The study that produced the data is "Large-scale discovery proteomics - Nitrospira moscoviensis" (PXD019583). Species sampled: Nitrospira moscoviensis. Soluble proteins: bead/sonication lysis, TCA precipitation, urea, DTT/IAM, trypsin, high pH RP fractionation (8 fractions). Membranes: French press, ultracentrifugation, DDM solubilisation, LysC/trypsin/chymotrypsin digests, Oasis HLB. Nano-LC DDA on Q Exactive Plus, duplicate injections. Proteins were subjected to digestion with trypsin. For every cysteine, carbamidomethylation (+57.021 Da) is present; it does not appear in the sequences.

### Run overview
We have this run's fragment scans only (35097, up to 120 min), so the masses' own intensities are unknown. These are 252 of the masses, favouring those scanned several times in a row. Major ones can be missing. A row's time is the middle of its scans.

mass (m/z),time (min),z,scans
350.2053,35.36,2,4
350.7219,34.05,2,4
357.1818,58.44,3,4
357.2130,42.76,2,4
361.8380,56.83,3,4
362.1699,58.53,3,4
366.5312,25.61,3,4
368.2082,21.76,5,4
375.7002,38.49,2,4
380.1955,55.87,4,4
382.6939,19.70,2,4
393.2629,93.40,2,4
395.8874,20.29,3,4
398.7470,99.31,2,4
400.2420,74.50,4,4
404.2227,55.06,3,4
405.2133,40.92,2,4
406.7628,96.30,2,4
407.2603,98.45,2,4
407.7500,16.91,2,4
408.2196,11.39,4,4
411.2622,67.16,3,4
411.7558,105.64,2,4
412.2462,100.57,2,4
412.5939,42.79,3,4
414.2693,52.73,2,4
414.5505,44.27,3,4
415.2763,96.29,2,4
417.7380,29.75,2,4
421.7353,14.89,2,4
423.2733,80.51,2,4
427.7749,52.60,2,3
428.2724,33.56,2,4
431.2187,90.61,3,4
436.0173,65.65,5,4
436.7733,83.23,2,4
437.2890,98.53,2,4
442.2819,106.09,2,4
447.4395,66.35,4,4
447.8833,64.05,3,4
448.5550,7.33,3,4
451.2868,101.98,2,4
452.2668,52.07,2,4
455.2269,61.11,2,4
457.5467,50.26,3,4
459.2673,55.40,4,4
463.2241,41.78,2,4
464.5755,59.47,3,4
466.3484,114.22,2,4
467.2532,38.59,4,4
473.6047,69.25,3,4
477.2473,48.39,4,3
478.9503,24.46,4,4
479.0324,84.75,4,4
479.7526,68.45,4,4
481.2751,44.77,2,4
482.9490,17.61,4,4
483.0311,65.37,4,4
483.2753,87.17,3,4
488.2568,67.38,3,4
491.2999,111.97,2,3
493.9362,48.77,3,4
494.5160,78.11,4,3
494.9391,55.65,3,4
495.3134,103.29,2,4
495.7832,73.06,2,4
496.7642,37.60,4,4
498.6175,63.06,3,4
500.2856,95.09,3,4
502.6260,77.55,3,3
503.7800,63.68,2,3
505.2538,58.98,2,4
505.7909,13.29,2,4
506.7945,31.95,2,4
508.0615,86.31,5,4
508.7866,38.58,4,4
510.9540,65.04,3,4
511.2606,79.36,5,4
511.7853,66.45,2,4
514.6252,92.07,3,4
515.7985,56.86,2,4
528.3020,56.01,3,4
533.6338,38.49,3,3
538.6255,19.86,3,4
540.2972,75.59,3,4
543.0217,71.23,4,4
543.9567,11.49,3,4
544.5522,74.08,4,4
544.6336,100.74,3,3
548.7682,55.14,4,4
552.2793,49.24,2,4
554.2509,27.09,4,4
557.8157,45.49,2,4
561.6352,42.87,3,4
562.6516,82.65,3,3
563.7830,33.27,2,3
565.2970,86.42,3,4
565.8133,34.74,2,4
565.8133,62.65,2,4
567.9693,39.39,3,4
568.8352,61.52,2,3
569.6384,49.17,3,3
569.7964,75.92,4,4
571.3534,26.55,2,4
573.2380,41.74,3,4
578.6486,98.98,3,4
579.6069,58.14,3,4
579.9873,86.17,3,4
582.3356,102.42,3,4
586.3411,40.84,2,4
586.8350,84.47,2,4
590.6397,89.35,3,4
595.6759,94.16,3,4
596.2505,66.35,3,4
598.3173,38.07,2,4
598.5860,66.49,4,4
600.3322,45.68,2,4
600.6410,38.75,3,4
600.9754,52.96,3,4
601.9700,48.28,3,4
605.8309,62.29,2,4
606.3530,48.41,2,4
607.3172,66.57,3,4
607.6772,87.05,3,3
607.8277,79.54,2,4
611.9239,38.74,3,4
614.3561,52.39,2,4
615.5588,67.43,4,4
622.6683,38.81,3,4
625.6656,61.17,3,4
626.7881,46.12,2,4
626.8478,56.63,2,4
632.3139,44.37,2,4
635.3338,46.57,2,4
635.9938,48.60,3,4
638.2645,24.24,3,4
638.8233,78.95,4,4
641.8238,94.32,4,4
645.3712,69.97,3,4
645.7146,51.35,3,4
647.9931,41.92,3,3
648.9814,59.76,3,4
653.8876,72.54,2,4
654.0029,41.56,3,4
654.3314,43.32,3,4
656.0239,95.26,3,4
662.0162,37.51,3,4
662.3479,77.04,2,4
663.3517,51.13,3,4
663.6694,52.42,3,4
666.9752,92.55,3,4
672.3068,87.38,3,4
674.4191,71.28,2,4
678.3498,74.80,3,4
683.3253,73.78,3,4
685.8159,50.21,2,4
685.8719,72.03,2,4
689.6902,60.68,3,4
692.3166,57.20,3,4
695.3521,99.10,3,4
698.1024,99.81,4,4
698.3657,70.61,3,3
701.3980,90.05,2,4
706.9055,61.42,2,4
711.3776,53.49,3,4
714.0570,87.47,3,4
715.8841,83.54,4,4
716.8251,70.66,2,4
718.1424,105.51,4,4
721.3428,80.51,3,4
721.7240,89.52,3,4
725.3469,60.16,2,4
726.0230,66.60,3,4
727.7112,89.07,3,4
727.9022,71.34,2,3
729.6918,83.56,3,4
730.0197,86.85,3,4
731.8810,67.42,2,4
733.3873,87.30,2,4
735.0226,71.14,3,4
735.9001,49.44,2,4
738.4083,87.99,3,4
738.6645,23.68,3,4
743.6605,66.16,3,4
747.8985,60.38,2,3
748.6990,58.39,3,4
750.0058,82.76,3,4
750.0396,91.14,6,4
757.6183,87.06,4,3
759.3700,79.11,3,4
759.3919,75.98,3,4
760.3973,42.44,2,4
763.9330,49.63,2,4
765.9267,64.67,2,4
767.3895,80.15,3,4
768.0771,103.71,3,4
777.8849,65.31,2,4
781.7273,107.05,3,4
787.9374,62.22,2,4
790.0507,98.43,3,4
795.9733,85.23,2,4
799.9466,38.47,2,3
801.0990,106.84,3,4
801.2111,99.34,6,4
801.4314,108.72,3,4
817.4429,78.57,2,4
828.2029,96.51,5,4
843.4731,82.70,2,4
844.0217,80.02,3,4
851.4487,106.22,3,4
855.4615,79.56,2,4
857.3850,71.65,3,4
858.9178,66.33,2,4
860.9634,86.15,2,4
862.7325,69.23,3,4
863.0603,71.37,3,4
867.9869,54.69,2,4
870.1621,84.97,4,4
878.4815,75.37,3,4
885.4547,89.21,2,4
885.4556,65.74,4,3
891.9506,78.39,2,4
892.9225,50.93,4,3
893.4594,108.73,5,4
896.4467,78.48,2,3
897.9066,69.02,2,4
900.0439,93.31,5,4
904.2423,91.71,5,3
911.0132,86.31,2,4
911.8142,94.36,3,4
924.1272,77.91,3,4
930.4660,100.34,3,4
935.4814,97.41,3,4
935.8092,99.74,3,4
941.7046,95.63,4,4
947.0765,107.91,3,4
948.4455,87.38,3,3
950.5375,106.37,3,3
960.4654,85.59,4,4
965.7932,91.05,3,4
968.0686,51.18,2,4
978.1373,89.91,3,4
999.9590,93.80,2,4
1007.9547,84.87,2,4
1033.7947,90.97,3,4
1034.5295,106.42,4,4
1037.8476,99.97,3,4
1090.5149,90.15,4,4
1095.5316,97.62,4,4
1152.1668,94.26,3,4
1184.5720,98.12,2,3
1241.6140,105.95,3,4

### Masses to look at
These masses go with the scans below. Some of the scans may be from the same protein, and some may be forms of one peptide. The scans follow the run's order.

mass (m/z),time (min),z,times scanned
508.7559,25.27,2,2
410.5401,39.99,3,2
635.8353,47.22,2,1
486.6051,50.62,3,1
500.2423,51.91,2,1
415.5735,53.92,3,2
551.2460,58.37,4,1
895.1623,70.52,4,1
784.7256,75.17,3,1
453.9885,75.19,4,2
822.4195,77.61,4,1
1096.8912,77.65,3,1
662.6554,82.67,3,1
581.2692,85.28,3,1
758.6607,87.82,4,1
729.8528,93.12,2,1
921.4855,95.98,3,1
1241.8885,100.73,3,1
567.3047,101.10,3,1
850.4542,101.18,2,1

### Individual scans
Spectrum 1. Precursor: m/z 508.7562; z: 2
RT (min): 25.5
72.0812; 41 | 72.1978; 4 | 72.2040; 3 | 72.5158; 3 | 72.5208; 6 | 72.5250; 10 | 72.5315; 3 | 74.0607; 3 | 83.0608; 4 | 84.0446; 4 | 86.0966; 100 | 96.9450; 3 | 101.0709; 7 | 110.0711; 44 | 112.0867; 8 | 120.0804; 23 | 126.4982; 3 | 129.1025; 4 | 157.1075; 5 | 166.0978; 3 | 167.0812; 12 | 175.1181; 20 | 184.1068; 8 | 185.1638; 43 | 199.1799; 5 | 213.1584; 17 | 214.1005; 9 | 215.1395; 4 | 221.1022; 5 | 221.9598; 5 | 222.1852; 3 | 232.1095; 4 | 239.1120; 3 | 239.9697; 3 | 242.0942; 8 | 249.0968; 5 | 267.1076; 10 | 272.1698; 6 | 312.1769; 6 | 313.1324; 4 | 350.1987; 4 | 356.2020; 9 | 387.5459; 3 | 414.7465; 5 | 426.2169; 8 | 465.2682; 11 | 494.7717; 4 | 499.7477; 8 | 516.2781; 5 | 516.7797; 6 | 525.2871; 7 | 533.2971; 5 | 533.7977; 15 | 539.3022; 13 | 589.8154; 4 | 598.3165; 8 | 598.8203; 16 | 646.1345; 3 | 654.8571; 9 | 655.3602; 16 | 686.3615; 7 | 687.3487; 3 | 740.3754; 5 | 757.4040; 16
Interpretation: QMAFLNHR (99%)
Protein: Putative Ubiquinone/menaquinone biosynthesis methyltransferase UbiE (NITMOv2_4119, A0A0K2GHU6)
Fragment annotation:
175.1181  y1
312.1769  y2
426.2169  y3
539.3022  y4
686.3615  y5
757.4040  y6
157.1075  y1-H2O
740.3754  y6-NH3
242.0942  b2-H2O
313.1324  b3-H2O
101.0709  a1
232.1095  a2
499.7477  parent-H2O^2
84.0446  immonium Q-NH3
86.0966  immonium L/I
110.0711  immonium H
112.0867  immonium R-NH3
120.0804  immonium F

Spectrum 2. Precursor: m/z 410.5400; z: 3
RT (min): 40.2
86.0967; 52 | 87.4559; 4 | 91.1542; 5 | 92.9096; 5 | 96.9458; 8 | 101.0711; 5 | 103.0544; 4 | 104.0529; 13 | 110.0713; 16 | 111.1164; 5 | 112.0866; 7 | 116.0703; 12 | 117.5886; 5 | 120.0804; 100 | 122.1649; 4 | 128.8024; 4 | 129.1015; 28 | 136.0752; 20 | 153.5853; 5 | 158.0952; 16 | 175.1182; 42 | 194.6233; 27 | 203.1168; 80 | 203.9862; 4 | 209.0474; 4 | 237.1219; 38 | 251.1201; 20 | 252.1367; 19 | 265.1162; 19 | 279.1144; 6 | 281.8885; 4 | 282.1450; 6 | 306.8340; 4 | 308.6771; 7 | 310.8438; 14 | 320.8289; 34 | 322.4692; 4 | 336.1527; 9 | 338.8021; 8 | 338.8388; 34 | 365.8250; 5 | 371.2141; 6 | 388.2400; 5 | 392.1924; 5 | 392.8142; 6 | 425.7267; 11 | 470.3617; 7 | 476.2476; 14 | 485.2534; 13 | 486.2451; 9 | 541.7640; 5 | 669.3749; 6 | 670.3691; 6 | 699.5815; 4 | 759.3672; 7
Interpretation: FMTYAIN(deam)GRR (99%)
Protein: Aspartate 1-decarboxylase (panD, A0A0K2GFT2)
Fragment annotation:
175.1182  y1
388.2400  y3
194.6233  y3^2
252.1367  y4^2
308.6771  y5^2
425.7267  y7^2
476.2476  y8^2
541.7640  y9^2
279.1144  b2
371.2141  y3-NH3
485.2534  y4-H2O
486.2451  y4-NH3
251.1201  a2
237.1219  int. TY-CO
265.1162  int. TY
336.1527  int. TYA
86.0967  immonium L/I
104.0529  immonium M
112.0866  immonium R-NH3
120.0804  immonium F
136.0752  immonium Y

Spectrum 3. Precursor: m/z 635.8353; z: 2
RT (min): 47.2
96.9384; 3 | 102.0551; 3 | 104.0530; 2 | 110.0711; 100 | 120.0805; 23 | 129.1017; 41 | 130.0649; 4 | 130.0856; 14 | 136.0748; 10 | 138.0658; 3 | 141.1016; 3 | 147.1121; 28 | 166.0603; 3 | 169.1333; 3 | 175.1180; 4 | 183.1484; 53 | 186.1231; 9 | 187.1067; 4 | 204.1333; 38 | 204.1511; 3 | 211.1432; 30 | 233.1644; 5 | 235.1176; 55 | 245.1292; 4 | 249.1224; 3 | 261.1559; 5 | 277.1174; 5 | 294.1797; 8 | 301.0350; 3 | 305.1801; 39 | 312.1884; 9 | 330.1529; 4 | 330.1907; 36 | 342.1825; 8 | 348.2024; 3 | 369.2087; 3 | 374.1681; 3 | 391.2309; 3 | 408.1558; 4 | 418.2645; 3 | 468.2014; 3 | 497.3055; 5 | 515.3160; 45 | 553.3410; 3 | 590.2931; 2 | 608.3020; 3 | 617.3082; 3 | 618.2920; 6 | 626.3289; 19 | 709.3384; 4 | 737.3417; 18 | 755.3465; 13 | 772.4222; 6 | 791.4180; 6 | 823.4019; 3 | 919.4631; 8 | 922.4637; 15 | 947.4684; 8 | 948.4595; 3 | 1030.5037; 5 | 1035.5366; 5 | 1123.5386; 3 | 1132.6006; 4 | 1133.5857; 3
Interpretation: HPIMFEPLTGK picked at isotope +1 (90%)
Protein: Plastocyanin-like domain-containing protein (NITMOv2_3660, A0A0K2GHG0)
Fragment annotation:
147.1121  y1
204.1333  y2
305.1801  y3
418.2645  y4
515.3160  y5
791.4180  y7
922.4637  y8
1132.6006  y10
235.1176  b2
348.2024  b3
755.3465  b6
129.1017  y1-H2O
130.0856  y1-NH3
186.1231  y2-H2O
187.1067  y2-NH3
497.3055  y5-H2O
330.1907  b3-H2O
608.3020  b5-H2O
737.3417  b6-H2O
947.4684  b8-H2O
626.3289  parent-H2O^2
183.1484  int. PI-CO
211.1432  int. PI
245.1292  int. IM
249.1224  int. FE-CO
277.1174  int. FE
294.1797  int. PLT-H2O
312.1884  int. PLT
342.1825  int. PIM
369.2087  int. PLTG
374.1681  int. FEP
408.1558  int. MFE
618.2920  int. PIMFE
102.0551  immonium E
104.0530  immonium M
110.0711  immonium H
120.0805  immonium F

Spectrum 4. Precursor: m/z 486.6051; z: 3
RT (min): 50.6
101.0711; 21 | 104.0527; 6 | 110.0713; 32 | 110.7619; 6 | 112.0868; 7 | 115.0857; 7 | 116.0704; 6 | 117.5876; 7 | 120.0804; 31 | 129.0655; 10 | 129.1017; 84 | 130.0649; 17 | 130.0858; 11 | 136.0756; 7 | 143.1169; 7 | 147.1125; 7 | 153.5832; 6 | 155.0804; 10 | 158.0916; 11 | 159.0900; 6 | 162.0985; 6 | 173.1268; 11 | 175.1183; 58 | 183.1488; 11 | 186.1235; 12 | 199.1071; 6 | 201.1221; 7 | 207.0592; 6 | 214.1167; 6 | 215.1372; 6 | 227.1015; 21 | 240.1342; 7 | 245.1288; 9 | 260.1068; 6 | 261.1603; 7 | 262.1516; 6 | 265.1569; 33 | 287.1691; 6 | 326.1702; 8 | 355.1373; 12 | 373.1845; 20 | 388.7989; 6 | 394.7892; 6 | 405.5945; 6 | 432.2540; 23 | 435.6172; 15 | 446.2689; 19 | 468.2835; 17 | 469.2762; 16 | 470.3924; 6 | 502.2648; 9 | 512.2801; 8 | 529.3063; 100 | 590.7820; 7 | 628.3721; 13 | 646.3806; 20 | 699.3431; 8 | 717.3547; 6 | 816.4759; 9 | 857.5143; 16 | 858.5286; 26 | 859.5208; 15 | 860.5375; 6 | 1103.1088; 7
Interpretation: KEPFQSLVPGTVR (99%)
Protein: Cysteine--tRNA ligase (cysS, A0A0K2GIP6)
Fragment annotation:
175.1183  y1
432.2540  y4
529.3063  y5
265.1569  y5^2
628.3721  y6
502.2648  b4
717.3547  b6
158.0916  y1-NH3
512.2801  y5-NH3
240.1342  b2-H2O
699.3431  b6-H2O
373.1845  int. PFQ
101.0711  immonium Q
112.0868  immonium R-NH3
120.0804  immonium F

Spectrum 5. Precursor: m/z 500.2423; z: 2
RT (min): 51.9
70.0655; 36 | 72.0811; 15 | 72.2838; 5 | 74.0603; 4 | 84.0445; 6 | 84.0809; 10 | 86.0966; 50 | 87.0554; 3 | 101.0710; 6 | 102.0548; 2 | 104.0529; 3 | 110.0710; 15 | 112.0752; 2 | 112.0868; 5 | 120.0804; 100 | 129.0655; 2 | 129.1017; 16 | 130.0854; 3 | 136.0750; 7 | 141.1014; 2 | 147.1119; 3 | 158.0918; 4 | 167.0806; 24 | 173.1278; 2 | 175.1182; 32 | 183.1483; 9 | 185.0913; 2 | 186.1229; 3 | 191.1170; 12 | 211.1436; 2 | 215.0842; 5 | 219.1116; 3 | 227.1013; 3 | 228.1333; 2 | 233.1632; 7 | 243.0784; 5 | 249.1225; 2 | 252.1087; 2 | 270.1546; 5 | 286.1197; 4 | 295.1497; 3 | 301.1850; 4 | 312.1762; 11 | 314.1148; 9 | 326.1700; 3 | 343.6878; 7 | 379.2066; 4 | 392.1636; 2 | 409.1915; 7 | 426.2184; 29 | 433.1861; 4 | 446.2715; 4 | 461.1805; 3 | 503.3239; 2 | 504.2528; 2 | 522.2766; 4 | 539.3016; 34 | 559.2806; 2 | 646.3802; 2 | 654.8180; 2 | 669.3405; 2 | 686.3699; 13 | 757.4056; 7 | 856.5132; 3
Relative to scan 1, the neutral mass is about 17.03 Da lighter. Shared peaks include that scan's y1, y2, y3, y4, y5 and y6.
Interpretation: (pyro)-QMAFLNHR (99%)
Protein: Putative Ubiquinone/menaquinone biosynthesis methyltransferase UbiE (NITMOv2_4119, A0A0K2GHU6)
Fragment annotation:
175.1182  y1
312.1762  y2
426.2184  y3
539.3016  y4
270.1546  y4^2
686.3699  y5
343.6878  y5^2
757.4056  y6
379.2066  y6^2
243.0784  b2
314.1148  b3
461.1805  b4
158.0918  y1-NH3
295.1497  y2-NH3
409.1915  y3-NH3
522.2766  y4-NH3
669.3405  y5-NH3
84.0445  a1
215.0842  a2
286.1197  a3
433.1861  a4
191.1170  int. AF-CO
219.1116  int. AF
228.1333  int. LN
252.1087  int. NH
86.0966  immonium L/I
87.0554  immonium N
101.0710  immonium Q
104.0529  immonium M
110.0710  immonium H
112.0868  immonium R-NH3
120.0804  immonium F

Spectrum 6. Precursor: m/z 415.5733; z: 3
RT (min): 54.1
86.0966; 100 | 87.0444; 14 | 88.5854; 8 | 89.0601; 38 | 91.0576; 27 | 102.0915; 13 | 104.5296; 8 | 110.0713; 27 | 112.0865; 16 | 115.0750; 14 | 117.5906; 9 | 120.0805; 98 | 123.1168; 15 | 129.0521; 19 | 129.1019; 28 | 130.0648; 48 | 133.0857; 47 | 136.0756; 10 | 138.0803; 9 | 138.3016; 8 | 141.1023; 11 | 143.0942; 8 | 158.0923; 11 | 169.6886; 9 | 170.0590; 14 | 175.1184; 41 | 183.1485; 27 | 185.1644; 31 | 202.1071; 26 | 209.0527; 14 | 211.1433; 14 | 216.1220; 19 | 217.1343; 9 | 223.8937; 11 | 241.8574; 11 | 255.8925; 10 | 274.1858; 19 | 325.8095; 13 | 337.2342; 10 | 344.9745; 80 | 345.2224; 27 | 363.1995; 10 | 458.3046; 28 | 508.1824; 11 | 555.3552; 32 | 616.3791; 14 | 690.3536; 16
Interpretation: GDRLTFPLAVR (99%)
Protein: Putative Ubiquinone/menaquinone biosynthesis methyltransferase UbiE (NITMOv2_4119, A0A0K2GHU6)
Fragment annotation:
175.1184  y1
274.1858  y2
345.2224  y3
458.3046  y4
555.3552  y5
690.3536  b6
158.0923  y1-NH3
86.0966  immonium L/I
112.0865  immonium R-NH3
120.0805  immonium F

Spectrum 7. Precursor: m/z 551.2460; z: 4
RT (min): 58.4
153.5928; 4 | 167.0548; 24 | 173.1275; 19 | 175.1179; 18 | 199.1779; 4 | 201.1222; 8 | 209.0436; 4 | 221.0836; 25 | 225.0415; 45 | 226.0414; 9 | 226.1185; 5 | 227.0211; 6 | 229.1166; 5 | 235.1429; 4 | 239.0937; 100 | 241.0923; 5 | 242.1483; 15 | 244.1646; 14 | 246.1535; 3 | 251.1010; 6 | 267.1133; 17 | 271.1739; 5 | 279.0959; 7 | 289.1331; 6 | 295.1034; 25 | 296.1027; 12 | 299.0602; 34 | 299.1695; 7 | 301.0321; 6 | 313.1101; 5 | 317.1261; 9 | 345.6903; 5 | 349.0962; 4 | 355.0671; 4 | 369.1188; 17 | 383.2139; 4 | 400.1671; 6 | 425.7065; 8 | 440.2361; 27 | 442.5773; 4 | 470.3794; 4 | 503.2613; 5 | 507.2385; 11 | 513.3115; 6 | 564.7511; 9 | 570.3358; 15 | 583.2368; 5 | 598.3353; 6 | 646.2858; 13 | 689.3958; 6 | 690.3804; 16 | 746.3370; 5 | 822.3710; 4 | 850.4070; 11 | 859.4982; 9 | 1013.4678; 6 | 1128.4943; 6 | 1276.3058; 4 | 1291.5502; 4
Interpretation: MYVCGVTVYDYCHIGHAR picked at isotope +1 (99%)
Protein: Cysteine--tRNA ligase (cysS, A0A0K2GIP6)
Fragment annotation:
175.1179  y1
246.1535  y2
383.2139  y3
440.2361  y4
690.3804  y6
345.6903  y6^2
850.4070  y7
425.7065  y7^2
1013.4678  y8
507.2385  y8^2
1128.4943  y9
564.7511  y9^2
1291.5502  y10
646.2858  y10^2
746.3370  y12^2
267.1133  a2
317.1261  int. VCG

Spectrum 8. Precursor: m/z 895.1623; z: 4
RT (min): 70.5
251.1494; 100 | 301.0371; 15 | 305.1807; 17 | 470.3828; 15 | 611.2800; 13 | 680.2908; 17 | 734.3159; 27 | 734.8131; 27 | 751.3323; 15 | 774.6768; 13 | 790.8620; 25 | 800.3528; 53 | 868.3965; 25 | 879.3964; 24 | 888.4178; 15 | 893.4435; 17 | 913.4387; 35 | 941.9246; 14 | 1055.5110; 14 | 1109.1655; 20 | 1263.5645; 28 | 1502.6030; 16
Interpretation: HLGETFDIHGGGMDLIFPHHENEIAQSCGATGK picked at isotope +2 (90%)
Protein: Cysteine--tRNA ligase (cysS, A0A0K2GIP6)
Fragment annotation:
305.1807  y3
879.3964  y9
751.3323  y14^2
868.3965  y16^2
941.9246  y17^2
1263.5645  y24^2
1109.1655  y31^3
251.1494  b2
800.3528  b7
913.4387  b8
611.2800  b12^2
734.3159  b14^2
790.8620  b15^2
734.8131  b14^2+i

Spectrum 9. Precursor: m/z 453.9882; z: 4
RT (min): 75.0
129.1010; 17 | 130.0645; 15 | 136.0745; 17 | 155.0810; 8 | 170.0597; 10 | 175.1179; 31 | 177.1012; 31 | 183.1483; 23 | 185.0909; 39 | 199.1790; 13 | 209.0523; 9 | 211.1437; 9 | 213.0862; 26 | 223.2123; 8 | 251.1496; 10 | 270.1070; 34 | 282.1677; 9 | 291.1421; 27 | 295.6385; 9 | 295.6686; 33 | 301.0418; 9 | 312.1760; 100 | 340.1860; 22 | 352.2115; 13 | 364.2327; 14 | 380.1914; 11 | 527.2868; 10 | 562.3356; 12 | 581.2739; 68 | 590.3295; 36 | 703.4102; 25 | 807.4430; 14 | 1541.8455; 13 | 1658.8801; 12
Interpretation: DPGFPIELHLIPGDHR (90%)
Protein: Serine aminopeptidase S33 domain-containing protein (NITMOv2_4849, A0A0K2GKR5)
Fragment annotation:
175.1179  y1
312.1760  y2
581.2739  y5
291.1421  y5^2
807.4430  y7
213.0862  b2
270.1070  b3
185.0909  a2
155.0810  int. PG
183.1483  int. PI-CO
211.1437  int. PI
251.1496  int. LH
340.1860  int. PIE
364.2327  int. LHL
380.1914  int. ELH
590.3295  int. PIELH
703.4102  int. PIELHL

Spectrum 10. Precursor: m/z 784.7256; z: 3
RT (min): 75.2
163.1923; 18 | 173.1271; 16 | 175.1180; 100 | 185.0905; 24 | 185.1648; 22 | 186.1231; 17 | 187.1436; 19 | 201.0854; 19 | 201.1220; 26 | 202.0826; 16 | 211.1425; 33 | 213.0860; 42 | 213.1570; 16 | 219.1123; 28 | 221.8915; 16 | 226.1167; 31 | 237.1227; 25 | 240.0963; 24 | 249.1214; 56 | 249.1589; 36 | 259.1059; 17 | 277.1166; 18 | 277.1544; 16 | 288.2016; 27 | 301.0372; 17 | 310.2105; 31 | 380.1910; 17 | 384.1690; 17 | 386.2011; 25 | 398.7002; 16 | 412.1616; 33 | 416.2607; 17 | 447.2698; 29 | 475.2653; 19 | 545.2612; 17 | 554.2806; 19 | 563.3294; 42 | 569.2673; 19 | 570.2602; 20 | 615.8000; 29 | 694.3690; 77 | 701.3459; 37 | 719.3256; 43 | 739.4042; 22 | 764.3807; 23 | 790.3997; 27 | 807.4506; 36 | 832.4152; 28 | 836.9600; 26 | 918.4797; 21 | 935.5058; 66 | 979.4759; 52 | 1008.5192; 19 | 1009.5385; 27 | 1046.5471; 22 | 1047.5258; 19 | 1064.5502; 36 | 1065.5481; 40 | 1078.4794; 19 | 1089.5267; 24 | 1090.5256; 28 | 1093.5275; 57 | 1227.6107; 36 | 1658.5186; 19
Interpretation: LSEKGEGPPQTYEQLMFQIR picked at isotope +1 (99%)
Protein: Cysteine--tRNA ligase (cysS, A0A0K2GIP6)
Fragment annotation:
175.1180  y1
288.2016  y2
416.2607  y3
563.3294  y4
694.3690  y5
807.4506  y6
935.5058  y7
1064.5502  y8
1227.6107  y9
201.1220  b2
701.3459  b7
918.4797  y7-NH3
1046.5471  y8-H2O
1047.5258  y8-NH3
173.1271  a2
380.1910  int. GPPQ
1065.5481  y8+i

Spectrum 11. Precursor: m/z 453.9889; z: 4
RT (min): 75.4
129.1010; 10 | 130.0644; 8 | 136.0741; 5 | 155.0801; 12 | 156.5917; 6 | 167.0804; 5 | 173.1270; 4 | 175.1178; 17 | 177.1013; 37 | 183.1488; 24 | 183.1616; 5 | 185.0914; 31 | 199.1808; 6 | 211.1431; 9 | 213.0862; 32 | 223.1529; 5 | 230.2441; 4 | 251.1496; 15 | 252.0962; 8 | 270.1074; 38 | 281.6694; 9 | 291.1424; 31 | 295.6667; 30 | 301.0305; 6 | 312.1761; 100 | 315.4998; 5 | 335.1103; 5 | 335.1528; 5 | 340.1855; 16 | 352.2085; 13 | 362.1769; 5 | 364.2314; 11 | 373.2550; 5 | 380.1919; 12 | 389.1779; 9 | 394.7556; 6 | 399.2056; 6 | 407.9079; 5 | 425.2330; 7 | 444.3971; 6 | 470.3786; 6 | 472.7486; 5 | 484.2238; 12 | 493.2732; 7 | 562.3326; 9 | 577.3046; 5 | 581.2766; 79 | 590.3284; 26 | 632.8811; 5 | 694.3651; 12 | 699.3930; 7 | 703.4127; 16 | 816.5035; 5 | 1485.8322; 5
The same precursor as scan 9 and at about the same time. The peaks in common include that scan's b2, b3, y1, y2, y5 and y5^2.
Interpretation: DPGFPIELHLIPGDHR (99%)
Protein: Serine aminopeptidase S33 domain-containing protein (NITMOv2_4849, A0A0K2GKR5)
Fragment annotation:
175.1178  y1
312.1761  y2
156.5917  y2^2
484.2238  y4
581.2766  y5
291.1424  y5^2
694.3651  y6
425.2330  y15^4
213.0862  b2
270.1074  b3
252.0962  b3-H2O
185.0914  a2
155.0801  int. PG
183.1488  int. PI-CO
211.1431  int. PI
223.1529  int. LH-CO
251.1496  int. LH
340.1855  int. PIE
364.2314  int. LHL
380.1919  int. ELH
493.2732  int. IELH
590.3284  int. PIELH
703.4127  int. PIELHL

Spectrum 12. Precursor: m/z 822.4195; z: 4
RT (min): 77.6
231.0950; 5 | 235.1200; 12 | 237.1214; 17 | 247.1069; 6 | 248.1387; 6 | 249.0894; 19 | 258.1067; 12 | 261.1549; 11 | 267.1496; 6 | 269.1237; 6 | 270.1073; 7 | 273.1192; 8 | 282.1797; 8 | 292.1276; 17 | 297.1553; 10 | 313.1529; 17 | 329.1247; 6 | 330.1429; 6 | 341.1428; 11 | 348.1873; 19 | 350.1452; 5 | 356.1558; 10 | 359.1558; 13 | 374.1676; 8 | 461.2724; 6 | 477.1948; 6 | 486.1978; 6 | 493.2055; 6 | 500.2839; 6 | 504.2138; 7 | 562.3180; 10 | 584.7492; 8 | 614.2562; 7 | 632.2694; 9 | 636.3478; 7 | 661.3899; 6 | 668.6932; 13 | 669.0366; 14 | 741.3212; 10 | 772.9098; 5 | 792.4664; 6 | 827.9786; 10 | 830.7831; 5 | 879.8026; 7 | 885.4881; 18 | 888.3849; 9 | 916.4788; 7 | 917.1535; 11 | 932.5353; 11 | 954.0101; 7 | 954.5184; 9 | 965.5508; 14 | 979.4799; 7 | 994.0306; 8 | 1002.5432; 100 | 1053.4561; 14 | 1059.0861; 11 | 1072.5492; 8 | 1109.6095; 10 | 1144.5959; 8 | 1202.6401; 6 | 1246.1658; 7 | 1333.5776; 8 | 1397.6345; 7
Interpretation: AGETYQFSGQTIPHDALIGRPDGTLVTLSGGK (99%)
Protein: tRNA (adenine(58)-N(1))-methyltransferase TrmI (trmI, A0A0K2G779)
Fragment annotation:
261.1549  y3
348.1873  y4
461.2724  y5
562.3180  y6
661.3899  y7
932.5353  y10
792.4664  y16^2
827.9786  y17^2
885.4881  y18^2
954.0101  y19^2
636.3478  y19^3
1002.5432  y20^2
668.6932  y20^3
1059.0861  y21^2
1109.6095  y22^2
830.7831  y25^3
879.8026  y26^3
1072.5492  y31^3
258.1067  b3
359.1558  b4
994.0306  y20-NH3^2
341.1428  b4-H2O
504.2138  b5-H2O
632.2694  b6-H2O
231.0950  int. ET
235.1200  int. PH
270.1073  int. PDG
273.1192  int. SGQ
292.1276  int. YQ
350.1452  int. PHD
374.1676  int. SGQT
954.5184  y19^2+i

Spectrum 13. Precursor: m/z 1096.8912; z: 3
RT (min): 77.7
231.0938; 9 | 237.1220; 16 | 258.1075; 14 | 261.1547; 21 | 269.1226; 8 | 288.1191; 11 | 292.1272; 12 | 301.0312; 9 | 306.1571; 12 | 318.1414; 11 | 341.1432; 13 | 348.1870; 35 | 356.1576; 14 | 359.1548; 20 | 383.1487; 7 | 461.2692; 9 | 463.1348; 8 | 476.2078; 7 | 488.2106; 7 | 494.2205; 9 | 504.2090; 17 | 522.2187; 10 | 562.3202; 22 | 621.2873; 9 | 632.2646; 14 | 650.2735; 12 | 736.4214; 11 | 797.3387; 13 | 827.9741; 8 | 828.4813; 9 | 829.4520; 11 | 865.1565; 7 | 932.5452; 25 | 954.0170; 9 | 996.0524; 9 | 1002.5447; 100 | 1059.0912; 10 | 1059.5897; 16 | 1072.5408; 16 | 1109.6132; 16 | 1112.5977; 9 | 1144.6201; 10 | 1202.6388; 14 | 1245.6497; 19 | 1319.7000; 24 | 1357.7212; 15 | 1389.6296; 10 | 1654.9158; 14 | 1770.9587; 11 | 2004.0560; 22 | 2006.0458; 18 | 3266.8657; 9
Interpretation: AGETYQFSGQTIPHDALIGRPDGTLVTLSGGK picked at isotope +2 (70%) / AGETYQFSGQ(deam)TIPHDALIGRPDGTLVTLSGGK picked at isotope +1 (25%)
Protein: tRNA (adenine(58)-N(1))-methyltransferase TrmI (trmI, A0A0K2G779)
Fragment annotation, taking the likeliest candidate:
261.1547  y3
348.1870  y4
461.2692  y5
562.3202  y6
932.5452  y10
1144.6201  y12
1357.7212  y14
1654.9158  y17
827.9741  y17^2
954.0170  y19^2
2004.0560  y20
1002.5447  y20^2
1059.0912  y21^2
1109.6132  y22^2
1245.6497  y25^2
1072.5408  y31^3
258.1075  b3
359.1548  b4
522.2187  b5
650.2735  b6
797.3387  b7
341.1432  b4-H2O
504.2090  b5-H2O
632.2646  b6-H2O
494.2205  a5
288.1191  int. GET
292.1272  int. YQ
828.4813  y17^2+i
1059.5897  y21^2+i

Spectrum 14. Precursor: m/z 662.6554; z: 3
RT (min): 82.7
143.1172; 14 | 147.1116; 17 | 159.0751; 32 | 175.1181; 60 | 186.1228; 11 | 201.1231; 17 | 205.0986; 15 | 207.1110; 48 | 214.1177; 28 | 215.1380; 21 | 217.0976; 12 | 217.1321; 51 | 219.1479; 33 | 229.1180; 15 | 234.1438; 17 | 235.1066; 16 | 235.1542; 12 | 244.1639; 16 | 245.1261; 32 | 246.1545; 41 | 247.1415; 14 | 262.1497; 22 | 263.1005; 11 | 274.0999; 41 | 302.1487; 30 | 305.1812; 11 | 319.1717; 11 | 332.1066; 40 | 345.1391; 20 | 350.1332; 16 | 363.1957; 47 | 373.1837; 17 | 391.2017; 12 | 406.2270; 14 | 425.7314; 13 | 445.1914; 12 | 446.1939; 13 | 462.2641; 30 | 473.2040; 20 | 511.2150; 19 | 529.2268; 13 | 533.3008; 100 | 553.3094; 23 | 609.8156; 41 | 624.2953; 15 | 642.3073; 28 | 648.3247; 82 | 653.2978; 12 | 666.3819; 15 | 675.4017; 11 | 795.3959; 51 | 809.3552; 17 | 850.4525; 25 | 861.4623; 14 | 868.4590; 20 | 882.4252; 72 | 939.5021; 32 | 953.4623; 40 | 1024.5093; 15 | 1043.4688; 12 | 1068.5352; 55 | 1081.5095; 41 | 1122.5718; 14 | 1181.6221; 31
Interpretation: TGDATTLPFGAASFDAVTSR picked at isotope +1 (99%)
Protein: Putative Ubiquinone/menaquinone biosynthesis methyltransferase UbiE (NITMOv2_4119, A0A0K2GHU6)
Fragment annotation:
175.1181  y1
262.1497  y2
363.1957  y3
462.2641  y4
533.3008  y5
648.3247  y6
795.3959  y7
882.4252  y8
953.4623  y9
1024.5093  y10
1081.5095  y11
159.0751  b2
274.0999  b3
345.1391  b4
245.1261  y2-NH3
529.2268  b6-H2O
642.3073  b7-H2O
201.1231  int. VT
207.1110  int. SF-CO
215.1380  int. TL
217.0976  int. SF-H2O
235.1066  int. SF
263.1005  int. FD
302.1487  int. PFG
350.1332  int. SFD
373.1837  int. PFGA

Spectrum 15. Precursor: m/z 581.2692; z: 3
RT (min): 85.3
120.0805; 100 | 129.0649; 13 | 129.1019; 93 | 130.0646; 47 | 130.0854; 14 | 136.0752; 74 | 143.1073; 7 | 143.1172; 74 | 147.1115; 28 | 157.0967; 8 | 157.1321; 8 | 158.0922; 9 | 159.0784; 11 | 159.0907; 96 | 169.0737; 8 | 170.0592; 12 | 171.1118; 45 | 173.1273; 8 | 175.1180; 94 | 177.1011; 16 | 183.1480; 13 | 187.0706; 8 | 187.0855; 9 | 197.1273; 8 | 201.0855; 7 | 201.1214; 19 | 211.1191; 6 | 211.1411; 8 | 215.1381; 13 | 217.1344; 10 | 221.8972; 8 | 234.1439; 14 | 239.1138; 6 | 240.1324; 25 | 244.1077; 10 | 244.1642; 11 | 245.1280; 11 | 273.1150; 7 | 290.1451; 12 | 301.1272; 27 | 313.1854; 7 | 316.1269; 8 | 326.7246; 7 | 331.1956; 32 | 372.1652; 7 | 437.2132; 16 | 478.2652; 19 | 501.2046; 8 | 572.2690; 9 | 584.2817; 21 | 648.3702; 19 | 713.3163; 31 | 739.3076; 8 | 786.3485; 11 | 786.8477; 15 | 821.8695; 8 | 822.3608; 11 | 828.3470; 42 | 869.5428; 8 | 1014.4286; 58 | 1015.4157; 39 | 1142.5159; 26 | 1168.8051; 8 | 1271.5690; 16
Interpretation: VAGGWEKWDEFFDR (99%)
Protein: Putative Ubiquinone/menaquinone biosynthesis methyltransferase UbiE (NITMOv2_4119, A0A0K2GHU6)
Fragment annotation:
175.1180  y1
290.1451  y2
437.2132  y3
584.2817  y4
713.3163  y5
828.3470  y6
1014.4286  y7
1142.5159  y8
1271.5690  y9
786.3485  y12^2
821.8695  y13^2
171.1118  b2
158.0922  y1-NH3
273.1150  y2-NH3
143.1172  a2
129.0649  int. AG
244.1077  int. GW
301.1272  int. GGW
316.1269  int. WE
372.1652  int. AGGW
120.0805  immonium F
159.0907  immonium W
786.8477  y12^2+i

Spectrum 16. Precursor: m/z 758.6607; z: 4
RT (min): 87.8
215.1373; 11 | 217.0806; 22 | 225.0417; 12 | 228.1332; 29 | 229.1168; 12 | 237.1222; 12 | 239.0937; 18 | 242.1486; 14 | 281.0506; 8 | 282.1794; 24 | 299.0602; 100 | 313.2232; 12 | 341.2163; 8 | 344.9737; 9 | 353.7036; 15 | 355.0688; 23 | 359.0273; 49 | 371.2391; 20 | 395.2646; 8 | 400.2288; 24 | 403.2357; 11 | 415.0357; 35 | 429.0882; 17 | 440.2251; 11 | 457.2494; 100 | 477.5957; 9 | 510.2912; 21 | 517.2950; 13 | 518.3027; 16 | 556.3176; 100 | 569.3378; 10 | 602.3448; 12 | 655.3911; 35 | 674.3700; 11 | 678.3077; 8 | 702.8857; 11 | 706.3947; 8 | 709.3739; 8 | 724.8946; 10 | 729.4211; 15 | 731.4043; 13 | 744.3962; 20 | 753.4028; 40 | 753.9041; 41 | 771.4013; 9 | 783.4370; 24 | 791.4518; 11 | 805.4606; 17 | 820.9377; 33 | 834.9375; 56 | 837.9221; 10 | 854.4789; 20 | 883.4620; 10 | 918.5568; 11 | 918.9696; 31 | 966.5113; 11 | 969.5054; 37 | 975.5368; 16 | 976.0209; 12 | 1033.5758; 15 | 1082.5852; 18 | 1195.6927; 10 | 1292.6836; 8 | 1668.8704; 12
Interpretation: LREGLHVLDLGSGTGYPALLDAQVVGPAGR (99%)
Protein: Putative Ubiquinone/menaquinone biosynthesis methyltransferase UbiE (NITMOv2_4119, A0A0K2GHU6)
Fragment annotation:
400.2288  y4
457.2494  y5
556.3176  y6
655.3911  y7
783.4370  y8
854.4789  y9
969.5054  y10
1082.5852  y11
1195.6927  y12
569.3378  b5
706.3947  b6
353.7036  b6^2
805.4606  b7
403.2357  b7^2
918.5568  b8
1033.5758  b9
517.2950  b9^2
602.3448  b11^2
674.3700  b13^2
724.8946  b14^2
753.4028  b15^2
1668.8704  b16
834.9375  b16^2
883.4620  b17^2
918.9696  b18^2
975.5368  b19^2
440.2251  y5-NH3
744.3962  b15-H2O^2
966.5113  b19-H2O^2
371.2391  a3
228.1332  int. QV
229.1168  int. LD
282.1794  int. PAL
395.2646  int. PALL
510.2912  int. PALLD
753.9041  b15^2+i

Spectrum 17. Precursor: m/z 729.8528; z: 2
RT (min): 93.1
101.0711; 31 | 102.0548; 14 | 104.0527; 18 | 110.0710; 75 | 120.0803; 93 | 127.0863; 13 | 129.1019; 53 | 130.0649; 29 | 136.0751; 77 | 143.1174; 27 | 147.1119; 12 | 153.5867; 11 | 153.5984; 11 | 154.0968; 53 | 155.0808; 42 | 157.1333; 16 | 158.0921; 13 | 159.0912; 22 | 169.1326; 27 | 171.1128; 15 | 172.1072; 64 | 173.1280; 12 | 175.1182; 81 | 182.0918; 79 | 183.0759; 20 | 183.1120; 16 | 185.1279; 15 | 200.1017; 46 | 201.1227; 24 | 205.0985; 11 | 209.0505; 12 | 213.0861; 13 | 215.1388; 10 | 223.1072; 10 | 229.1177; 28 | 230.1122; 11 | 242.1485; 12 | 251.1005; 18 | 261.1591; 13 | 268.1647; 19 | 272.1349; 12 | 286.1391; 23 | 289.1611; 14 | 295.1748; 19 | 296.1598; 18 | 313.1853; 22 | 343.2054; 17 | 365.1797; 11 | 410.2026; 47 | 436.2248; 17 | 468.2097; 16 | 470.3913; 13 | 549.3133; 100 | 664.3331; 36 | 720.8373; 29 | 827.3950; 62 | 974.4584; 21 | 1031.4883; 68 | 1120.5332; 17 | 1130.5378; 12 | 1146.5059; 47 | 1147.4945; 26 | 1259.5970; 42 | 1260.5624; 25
Interpretation: QALDGFYDLFNR (99%)
Protein: Cysteine--tRNA ligase (cysS, A0A0K2GIP6)
Fragment annotation:
175.1182  y1
289.1611  y2
436.2248  y3
549.3133  y4
664.3331  y5
827.3950  y6
974.4584  y7
1031.4883  y8
1146.5059  y9
1259.5970  y10
200.1017  b2
313.1853  b3
158.0921  y1-NH3
272.1349  y2-NH3
182.0918  b2-H2O
183.0759  b2-NH3
295.1748  b3-H2O
296.1598  b3-NH3
410.2026  b4-H2O
468.2097  b5-NH3
101.0711  a1
172.1072  a2
720.8373  parent-H2O^2
157.1333  int. AL-CO
185.1279  int. AL
201.1227  int. LD-CO
229.1177  int. LD
261.1591  int. LF
286.1391  int. LDG
120.0803  immonium F
136.0751  immonium Y

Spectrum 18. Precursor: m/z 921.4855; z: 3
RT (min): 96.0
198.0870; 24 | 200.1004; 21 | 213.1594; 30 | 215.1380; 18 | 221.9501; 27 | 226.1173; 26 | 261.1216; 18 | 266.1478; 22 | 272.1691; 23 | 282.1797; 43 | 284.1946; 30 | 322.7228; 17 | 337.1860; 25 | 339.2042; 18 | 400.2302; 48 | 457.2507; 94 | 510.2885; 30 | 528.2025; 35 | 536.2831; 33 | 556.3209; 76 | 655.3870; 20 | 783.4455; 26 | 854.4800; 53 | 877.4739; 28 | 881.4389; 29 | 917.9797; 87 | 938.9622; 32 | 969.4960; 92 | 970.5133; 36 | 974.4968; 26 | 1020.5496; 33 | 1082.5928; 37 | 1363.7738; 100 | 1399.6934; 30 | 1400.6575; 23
Relative to scan 16, this peptide measures about 269.18 Da lighter. The peaks in common include scan 16's y4, y5, y6, y7, y8, y9, y10 and y11. Moved by the same mass: that scan's b7 to 536.2831 (b5 here), b16 to 1399.6934 (b14 here).
Interpretation: EGLHVLDLGSGTGYPALLDAQVVGPAGR (90%)
Protein: Putative Ubiquinone/menaquinone biosynthesis methyltransferase UbiE (NITMOv2_4119, A0A0K2GHU6)
Fragment annotation:
400.2302  y4
457.2507  y5
556.3209  y6
655.3870  y7
783.4455  y8
854.4800  y9
969.4960  y10
1082.5928  y11
1363.7738  y14
536.2831  b5
877.4739  b8
1399.6934  b14
200.1004  int. AQ
213.1594  int. VL
226.1173  int. GPA
261.1216  int. YP
282.1797  int. PAL
510.2885  int. PALLD

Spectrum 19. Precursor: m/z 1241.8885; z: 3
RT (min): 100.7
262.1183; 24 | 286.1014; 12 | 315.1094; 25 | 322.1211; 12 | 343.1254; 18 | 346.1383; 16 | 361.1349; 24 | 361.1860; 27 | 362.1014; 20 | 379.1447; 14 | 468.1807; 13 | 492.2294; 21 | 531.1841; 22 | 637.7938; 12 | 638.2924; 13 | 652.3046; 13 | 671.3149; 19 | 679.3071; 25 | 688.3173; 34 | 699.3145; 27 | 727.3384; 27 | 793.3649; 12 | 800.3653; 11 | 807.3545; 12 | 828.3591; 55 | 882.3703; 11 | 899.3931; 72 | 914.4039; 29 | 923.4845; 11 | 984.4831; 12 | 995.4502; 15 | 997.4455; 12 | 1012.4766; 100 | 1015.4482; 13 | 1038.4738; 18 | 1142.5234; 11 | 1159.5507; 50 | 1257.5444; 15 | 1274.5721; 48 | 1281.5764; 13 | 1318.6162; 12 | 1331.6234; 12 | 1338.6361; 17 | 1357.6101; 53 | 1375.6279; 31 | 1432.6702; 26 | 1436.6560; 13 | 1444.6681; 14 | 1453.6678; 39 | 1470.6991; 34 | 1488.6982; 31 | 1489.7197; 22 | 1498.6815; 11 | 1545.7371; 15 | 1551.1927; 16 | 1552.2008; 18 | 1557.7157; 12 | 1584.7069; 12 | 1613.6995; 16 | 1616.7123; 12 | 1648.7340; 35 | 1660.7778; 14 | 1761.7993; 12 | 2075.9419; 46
Interpretation: NFVSNHEALFDTICPGCTDINRPLVDDMLGSSE (99%)
Protein: Uncharacterized protein (NITMOv2_2405, A0A0K2GCY7)
Fragment annotation:
322.1211  y3
379.1447  y4
492.2294  y5
1318.6162  y12
1432.6702  y13
1545.7371  y14
1660.7778  y15
1761.7993  y16
2075.9419  y19
1038.4738  y19^2
262.1183  b2
361.1860  b3
699.3145  b6
828.3591  b7
899.3931  b8
1012.4766  b9
1159.5507  b10
1274.5721  b11
637.7938  b11^2
1375.6279  b12
688.3173  b12^2
1488.6982  b13
1648.7340  b14
1281.5764  b22^2
1551.1927  b27^2
1616.7123  b28^2
361.1349  y4-H2O
882.3703  b8-NH3
995.4502  b9-NH3
1142.5234  b10-NH3
1257.5444  b11-NH3
1357.6101  b12-H2O
679.3071  b12-H2O^2
1470.6991  b13-H2O
800.3653  a7
984.4831  a9
315.1094  int. CPG
362.1014  int. DDM
468.1807  int. SNHE
531.1841  int. PGCTD
638.2924  b11^2+i

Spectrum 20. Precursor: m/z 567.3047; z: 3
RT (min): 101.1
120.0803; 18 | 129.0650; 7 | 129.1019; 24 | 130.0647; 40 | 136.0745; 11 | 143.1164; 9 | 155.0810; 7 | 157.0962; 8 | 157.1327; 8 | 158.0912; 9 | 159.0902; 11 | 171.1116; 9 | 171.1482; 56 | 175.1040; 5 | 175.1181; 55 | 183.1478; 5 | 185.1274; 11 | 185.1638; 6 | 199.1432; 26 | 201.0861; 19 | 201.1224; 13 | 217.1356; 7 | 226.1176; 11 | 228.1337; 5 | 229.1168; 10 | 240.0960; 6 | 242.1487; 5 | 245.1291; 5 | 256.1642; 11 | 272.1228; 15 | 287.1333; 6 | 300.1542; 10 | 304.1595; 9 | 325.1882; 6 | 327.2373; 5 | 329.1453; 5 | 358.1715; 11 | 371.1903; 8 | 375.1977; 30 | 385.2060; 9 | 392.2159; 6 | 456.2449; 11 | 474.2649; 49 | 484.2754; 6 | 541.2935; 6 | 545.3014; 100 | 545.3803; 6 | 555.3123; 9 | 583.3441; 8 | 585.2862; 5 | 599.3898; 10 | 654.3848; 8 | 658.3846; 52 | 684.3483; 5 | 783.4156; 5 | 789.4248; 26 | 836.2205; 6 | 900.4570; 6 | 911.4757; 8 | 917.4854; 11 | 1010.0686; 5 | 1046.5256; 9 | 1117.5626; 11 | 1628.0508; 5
Interpretation: VVGVDLAEQMLAVAER (99%)
Protein: Putative Ubiquinone/menaquinone biosynthesis methyltransferase UbiE (NITMOv2_4119, A0A0K2GHU6)
Fragment annotation:
175.1181  y1
304.1595  y2
375.1977  y3
474.2649  y4
545.3014  y5
658.3846  y6
789.4248  y7
917.4854  y8
1046.5256  y9
1117.5626  y10
199.1432  b2
256.1642  b3
583.3441  b6
654.3848  b7
783.4156  b8
911.4757  b9
158.0912  y1-NH3
287.1333  y2-NH3
358.1715  y3-NH3
900.4570  y8-NH3
171.1482  a2
129.1019  int. VG-CO
143.1164  int. AV-CO
157.0962  int. VG
157.1327  int. LA-CO
171.1116  int. AV
185.1274  int. LA
201.0861  int. AE
201.1224  int. DL-CO
217.1356  int. ML-CO
229.1168  int. DL
242.1487  int. AVA
245.1291  int. ML
272.1228  int. GVD
300.1542  int. DLA
329.1453  int. AEQ
371.1903  int. VGVD
385.2060  int. GVDL

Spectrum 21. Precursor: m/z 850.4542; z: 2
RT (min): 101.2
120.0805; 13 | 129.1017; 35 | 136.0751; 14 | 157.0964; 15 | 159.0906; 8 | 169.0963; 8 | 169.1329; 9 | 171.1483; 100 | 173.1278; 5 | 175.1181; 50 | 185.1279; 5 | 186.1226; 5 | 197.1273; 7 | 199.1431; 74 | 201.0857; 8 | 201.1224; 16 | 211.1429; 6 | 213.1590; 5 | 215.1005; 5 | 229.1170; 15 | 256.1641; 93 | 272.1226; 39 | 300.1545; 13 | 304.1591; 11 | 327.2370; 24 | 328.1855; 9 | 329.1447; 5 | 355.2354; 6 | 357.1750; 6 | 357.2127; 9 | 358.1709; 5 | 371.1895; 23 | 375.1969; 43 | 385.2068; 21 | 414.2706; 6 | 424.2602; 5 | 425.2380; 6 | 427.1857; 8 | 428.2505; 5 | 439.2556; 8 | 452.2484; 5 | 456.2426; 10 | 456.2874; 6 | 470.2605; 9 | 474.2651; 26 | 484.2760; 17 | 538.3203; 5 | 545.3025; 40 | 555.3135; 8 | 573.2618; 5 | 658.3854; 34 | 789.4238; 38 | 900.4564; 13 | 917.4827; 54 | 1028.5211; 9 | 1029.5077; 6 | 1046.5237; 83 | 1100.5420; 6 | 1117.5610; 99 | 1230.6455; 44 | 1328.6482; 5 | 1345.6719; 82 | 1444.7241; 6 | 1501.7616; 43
Same neutral mass as scan 20, in a different charge state and at about the same time. The peaks in common include that scan's y3, y4, y5, y6, y7, y8, y9 and y10.
Interpretation: VVGVDLAEQMLAVAER (99%)
Protein: Putative Ubiquinone/menaquinone biosynthesis methyltransferase UbiE (NITMOv2_4119, A0A0K2GHU6)
Fragment annotation:
175.1181  y1
304.1591  y2
375.1969  y3
474.2651  y4
545.3025  y5
658.3854  y6
789.4238  y7
917.4827  y8
1046.5237  y9
1117.5610  y10
1230.6455  y11
1345.6719  y12
1501.7616  y14
199.1431  b2
256.1641  b3
355.2354  b4
470.2605  b5
358.1709  y3-NH3
900.4564  y8-NH3
1028.5211  y9-H2O
1029.5077  y9-NH3
1100.5420  y10-NH3
1328.6482  y12-NH3
452.2484  b5-H2O
171.1483  a2
327.2370  a4
129.1017  int. VG-CO
157.0964  int. VG
185.1279  int. LA
201.0857  int. AE
201.1224  int. DL-CO
215.1005  int. VD
229.1170  int. DL
272.1226  int. GVD
300.1545  int. DLA
328.1855  int. VDL
329.1447  int. AEQ
371.1895  int. VGVD
385.2068  int. GVDL

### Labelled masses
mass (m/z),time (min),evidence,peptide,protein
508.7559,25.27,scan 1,QMAFLNHR,Putative Ubiquinone/menaquinone biosynthesis methyltransferase UbiE (A0A0K2GHU6)
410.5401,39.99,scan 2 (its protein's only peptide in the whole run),FMTYAIN(deam)GRR,panD (rests on one peptide)
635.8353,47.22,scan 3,HPIMFEPLTGK picked at isotope +1,Plastocyanin-like domain-containing protein (A0A0K2GHG0)
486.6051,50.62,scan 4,KEPFQSLVPGTVR,cysS
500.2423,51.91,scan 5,(pyro)-QMAFLNHR,Putative Ubiquinone/menaquinone biosynthesis methyltransferase UbiE (A0A0K2GHU6)
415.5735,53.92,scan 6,GDRLTFPLAVR,Putative Ubiquinone/menaquinone biosynthesis methyltransferase UbiE (A0A0K2GHU6)
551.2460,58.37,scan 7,MYVCGVTVYDYCHIGHAR picked at isotope +1,cysS
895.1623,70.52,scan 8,HLGETFDIHGGGMDLIFPHHENEIAQSCGATGK picked at isotope +2,cysS
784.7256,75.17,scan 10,LSEKGEGPPQTYEQLMFQIR picked at isotope +1,cysS
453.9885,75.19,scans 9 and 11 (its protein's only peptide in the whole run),DPGFPIELHLIPGDHR,Serine aminopeptidase S33 domain-containing protein (A0A0K2GKR5) (rests on one peptide)
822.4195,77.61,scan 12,AGETYQFSGQTIPHDALIGRPDGTLVTLSGGK,trmI
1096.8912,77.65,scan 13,AGETYQFSGQTIPHDALIGRPDGTLVTLSGGK picked at isotope +2 (uncertain),trmI
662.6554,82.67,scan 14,TGDATTLPFGAASFDAVTSR picked at isotope +1,Putative Ubiquinone/menaquinone biosynthesis methyltransferase UbiE (A0A0K2GHU6)
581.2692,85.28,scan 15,VAGGWEKWDEFFDR,Putative Ubiquinone/menaquinone biosynthesis methyltransferase UbiE (A0A0K2GHU6)
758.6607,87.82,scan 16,LREGLHVLDLGSGTGYPALLDAQVVGPAGR,Putative Ubiquinone/menaquinone biosynthesis methyltransferase UbiE (A0A0K2GHU6)
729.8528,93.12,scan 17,QALDGFYDLFNR,cysS
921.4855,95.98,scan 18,EGLHVLDLGSGTGYPALLDAQVVGPAGR,Putative Ubiquinone/menaquinone biosynthesis methyltransferase UbiE (A0A0K2GHU6)
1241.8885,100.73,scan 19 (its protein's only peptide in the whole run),NFVSNHEALFDTICPGCTDINRPLVDDMLGSSE,Uncharacterized protein (A0A0K2GCY7) (rests on one peptide)
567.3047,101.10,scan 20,VVGVDLAEQMLAVAER,Putative Ubiquinone/menaquinone biosynthesis methyltransferase UbiE (A0A0K2GHU6)
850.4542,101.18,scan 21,VVGVDLAEQMLAVAER,Putative Ubiquinone/menaquinone biosynthesis methyltransferase UbiE (A0A0K2GHU6)

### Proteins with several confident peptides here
- Scans 1, 5, 6, 14, 15, 16, 18, 20 and 21: 7 peptides of Putative Ubiquinone/menaquinone biosynthesis methyltransferase UbiE (NITMOv2_4119, A0A0K2GHU6). These scans cover residues 21-42, 49-94, 108-127 and 268-278 of its 286 residues.
- Scans 4, 7, 8, 10 and 17: 5 peptides of Cysteine--tRNA ligase (cysS, A0A0K2GIP6). These scans cover residues 12-42, 215-247 and 319-350 of its 491 residues.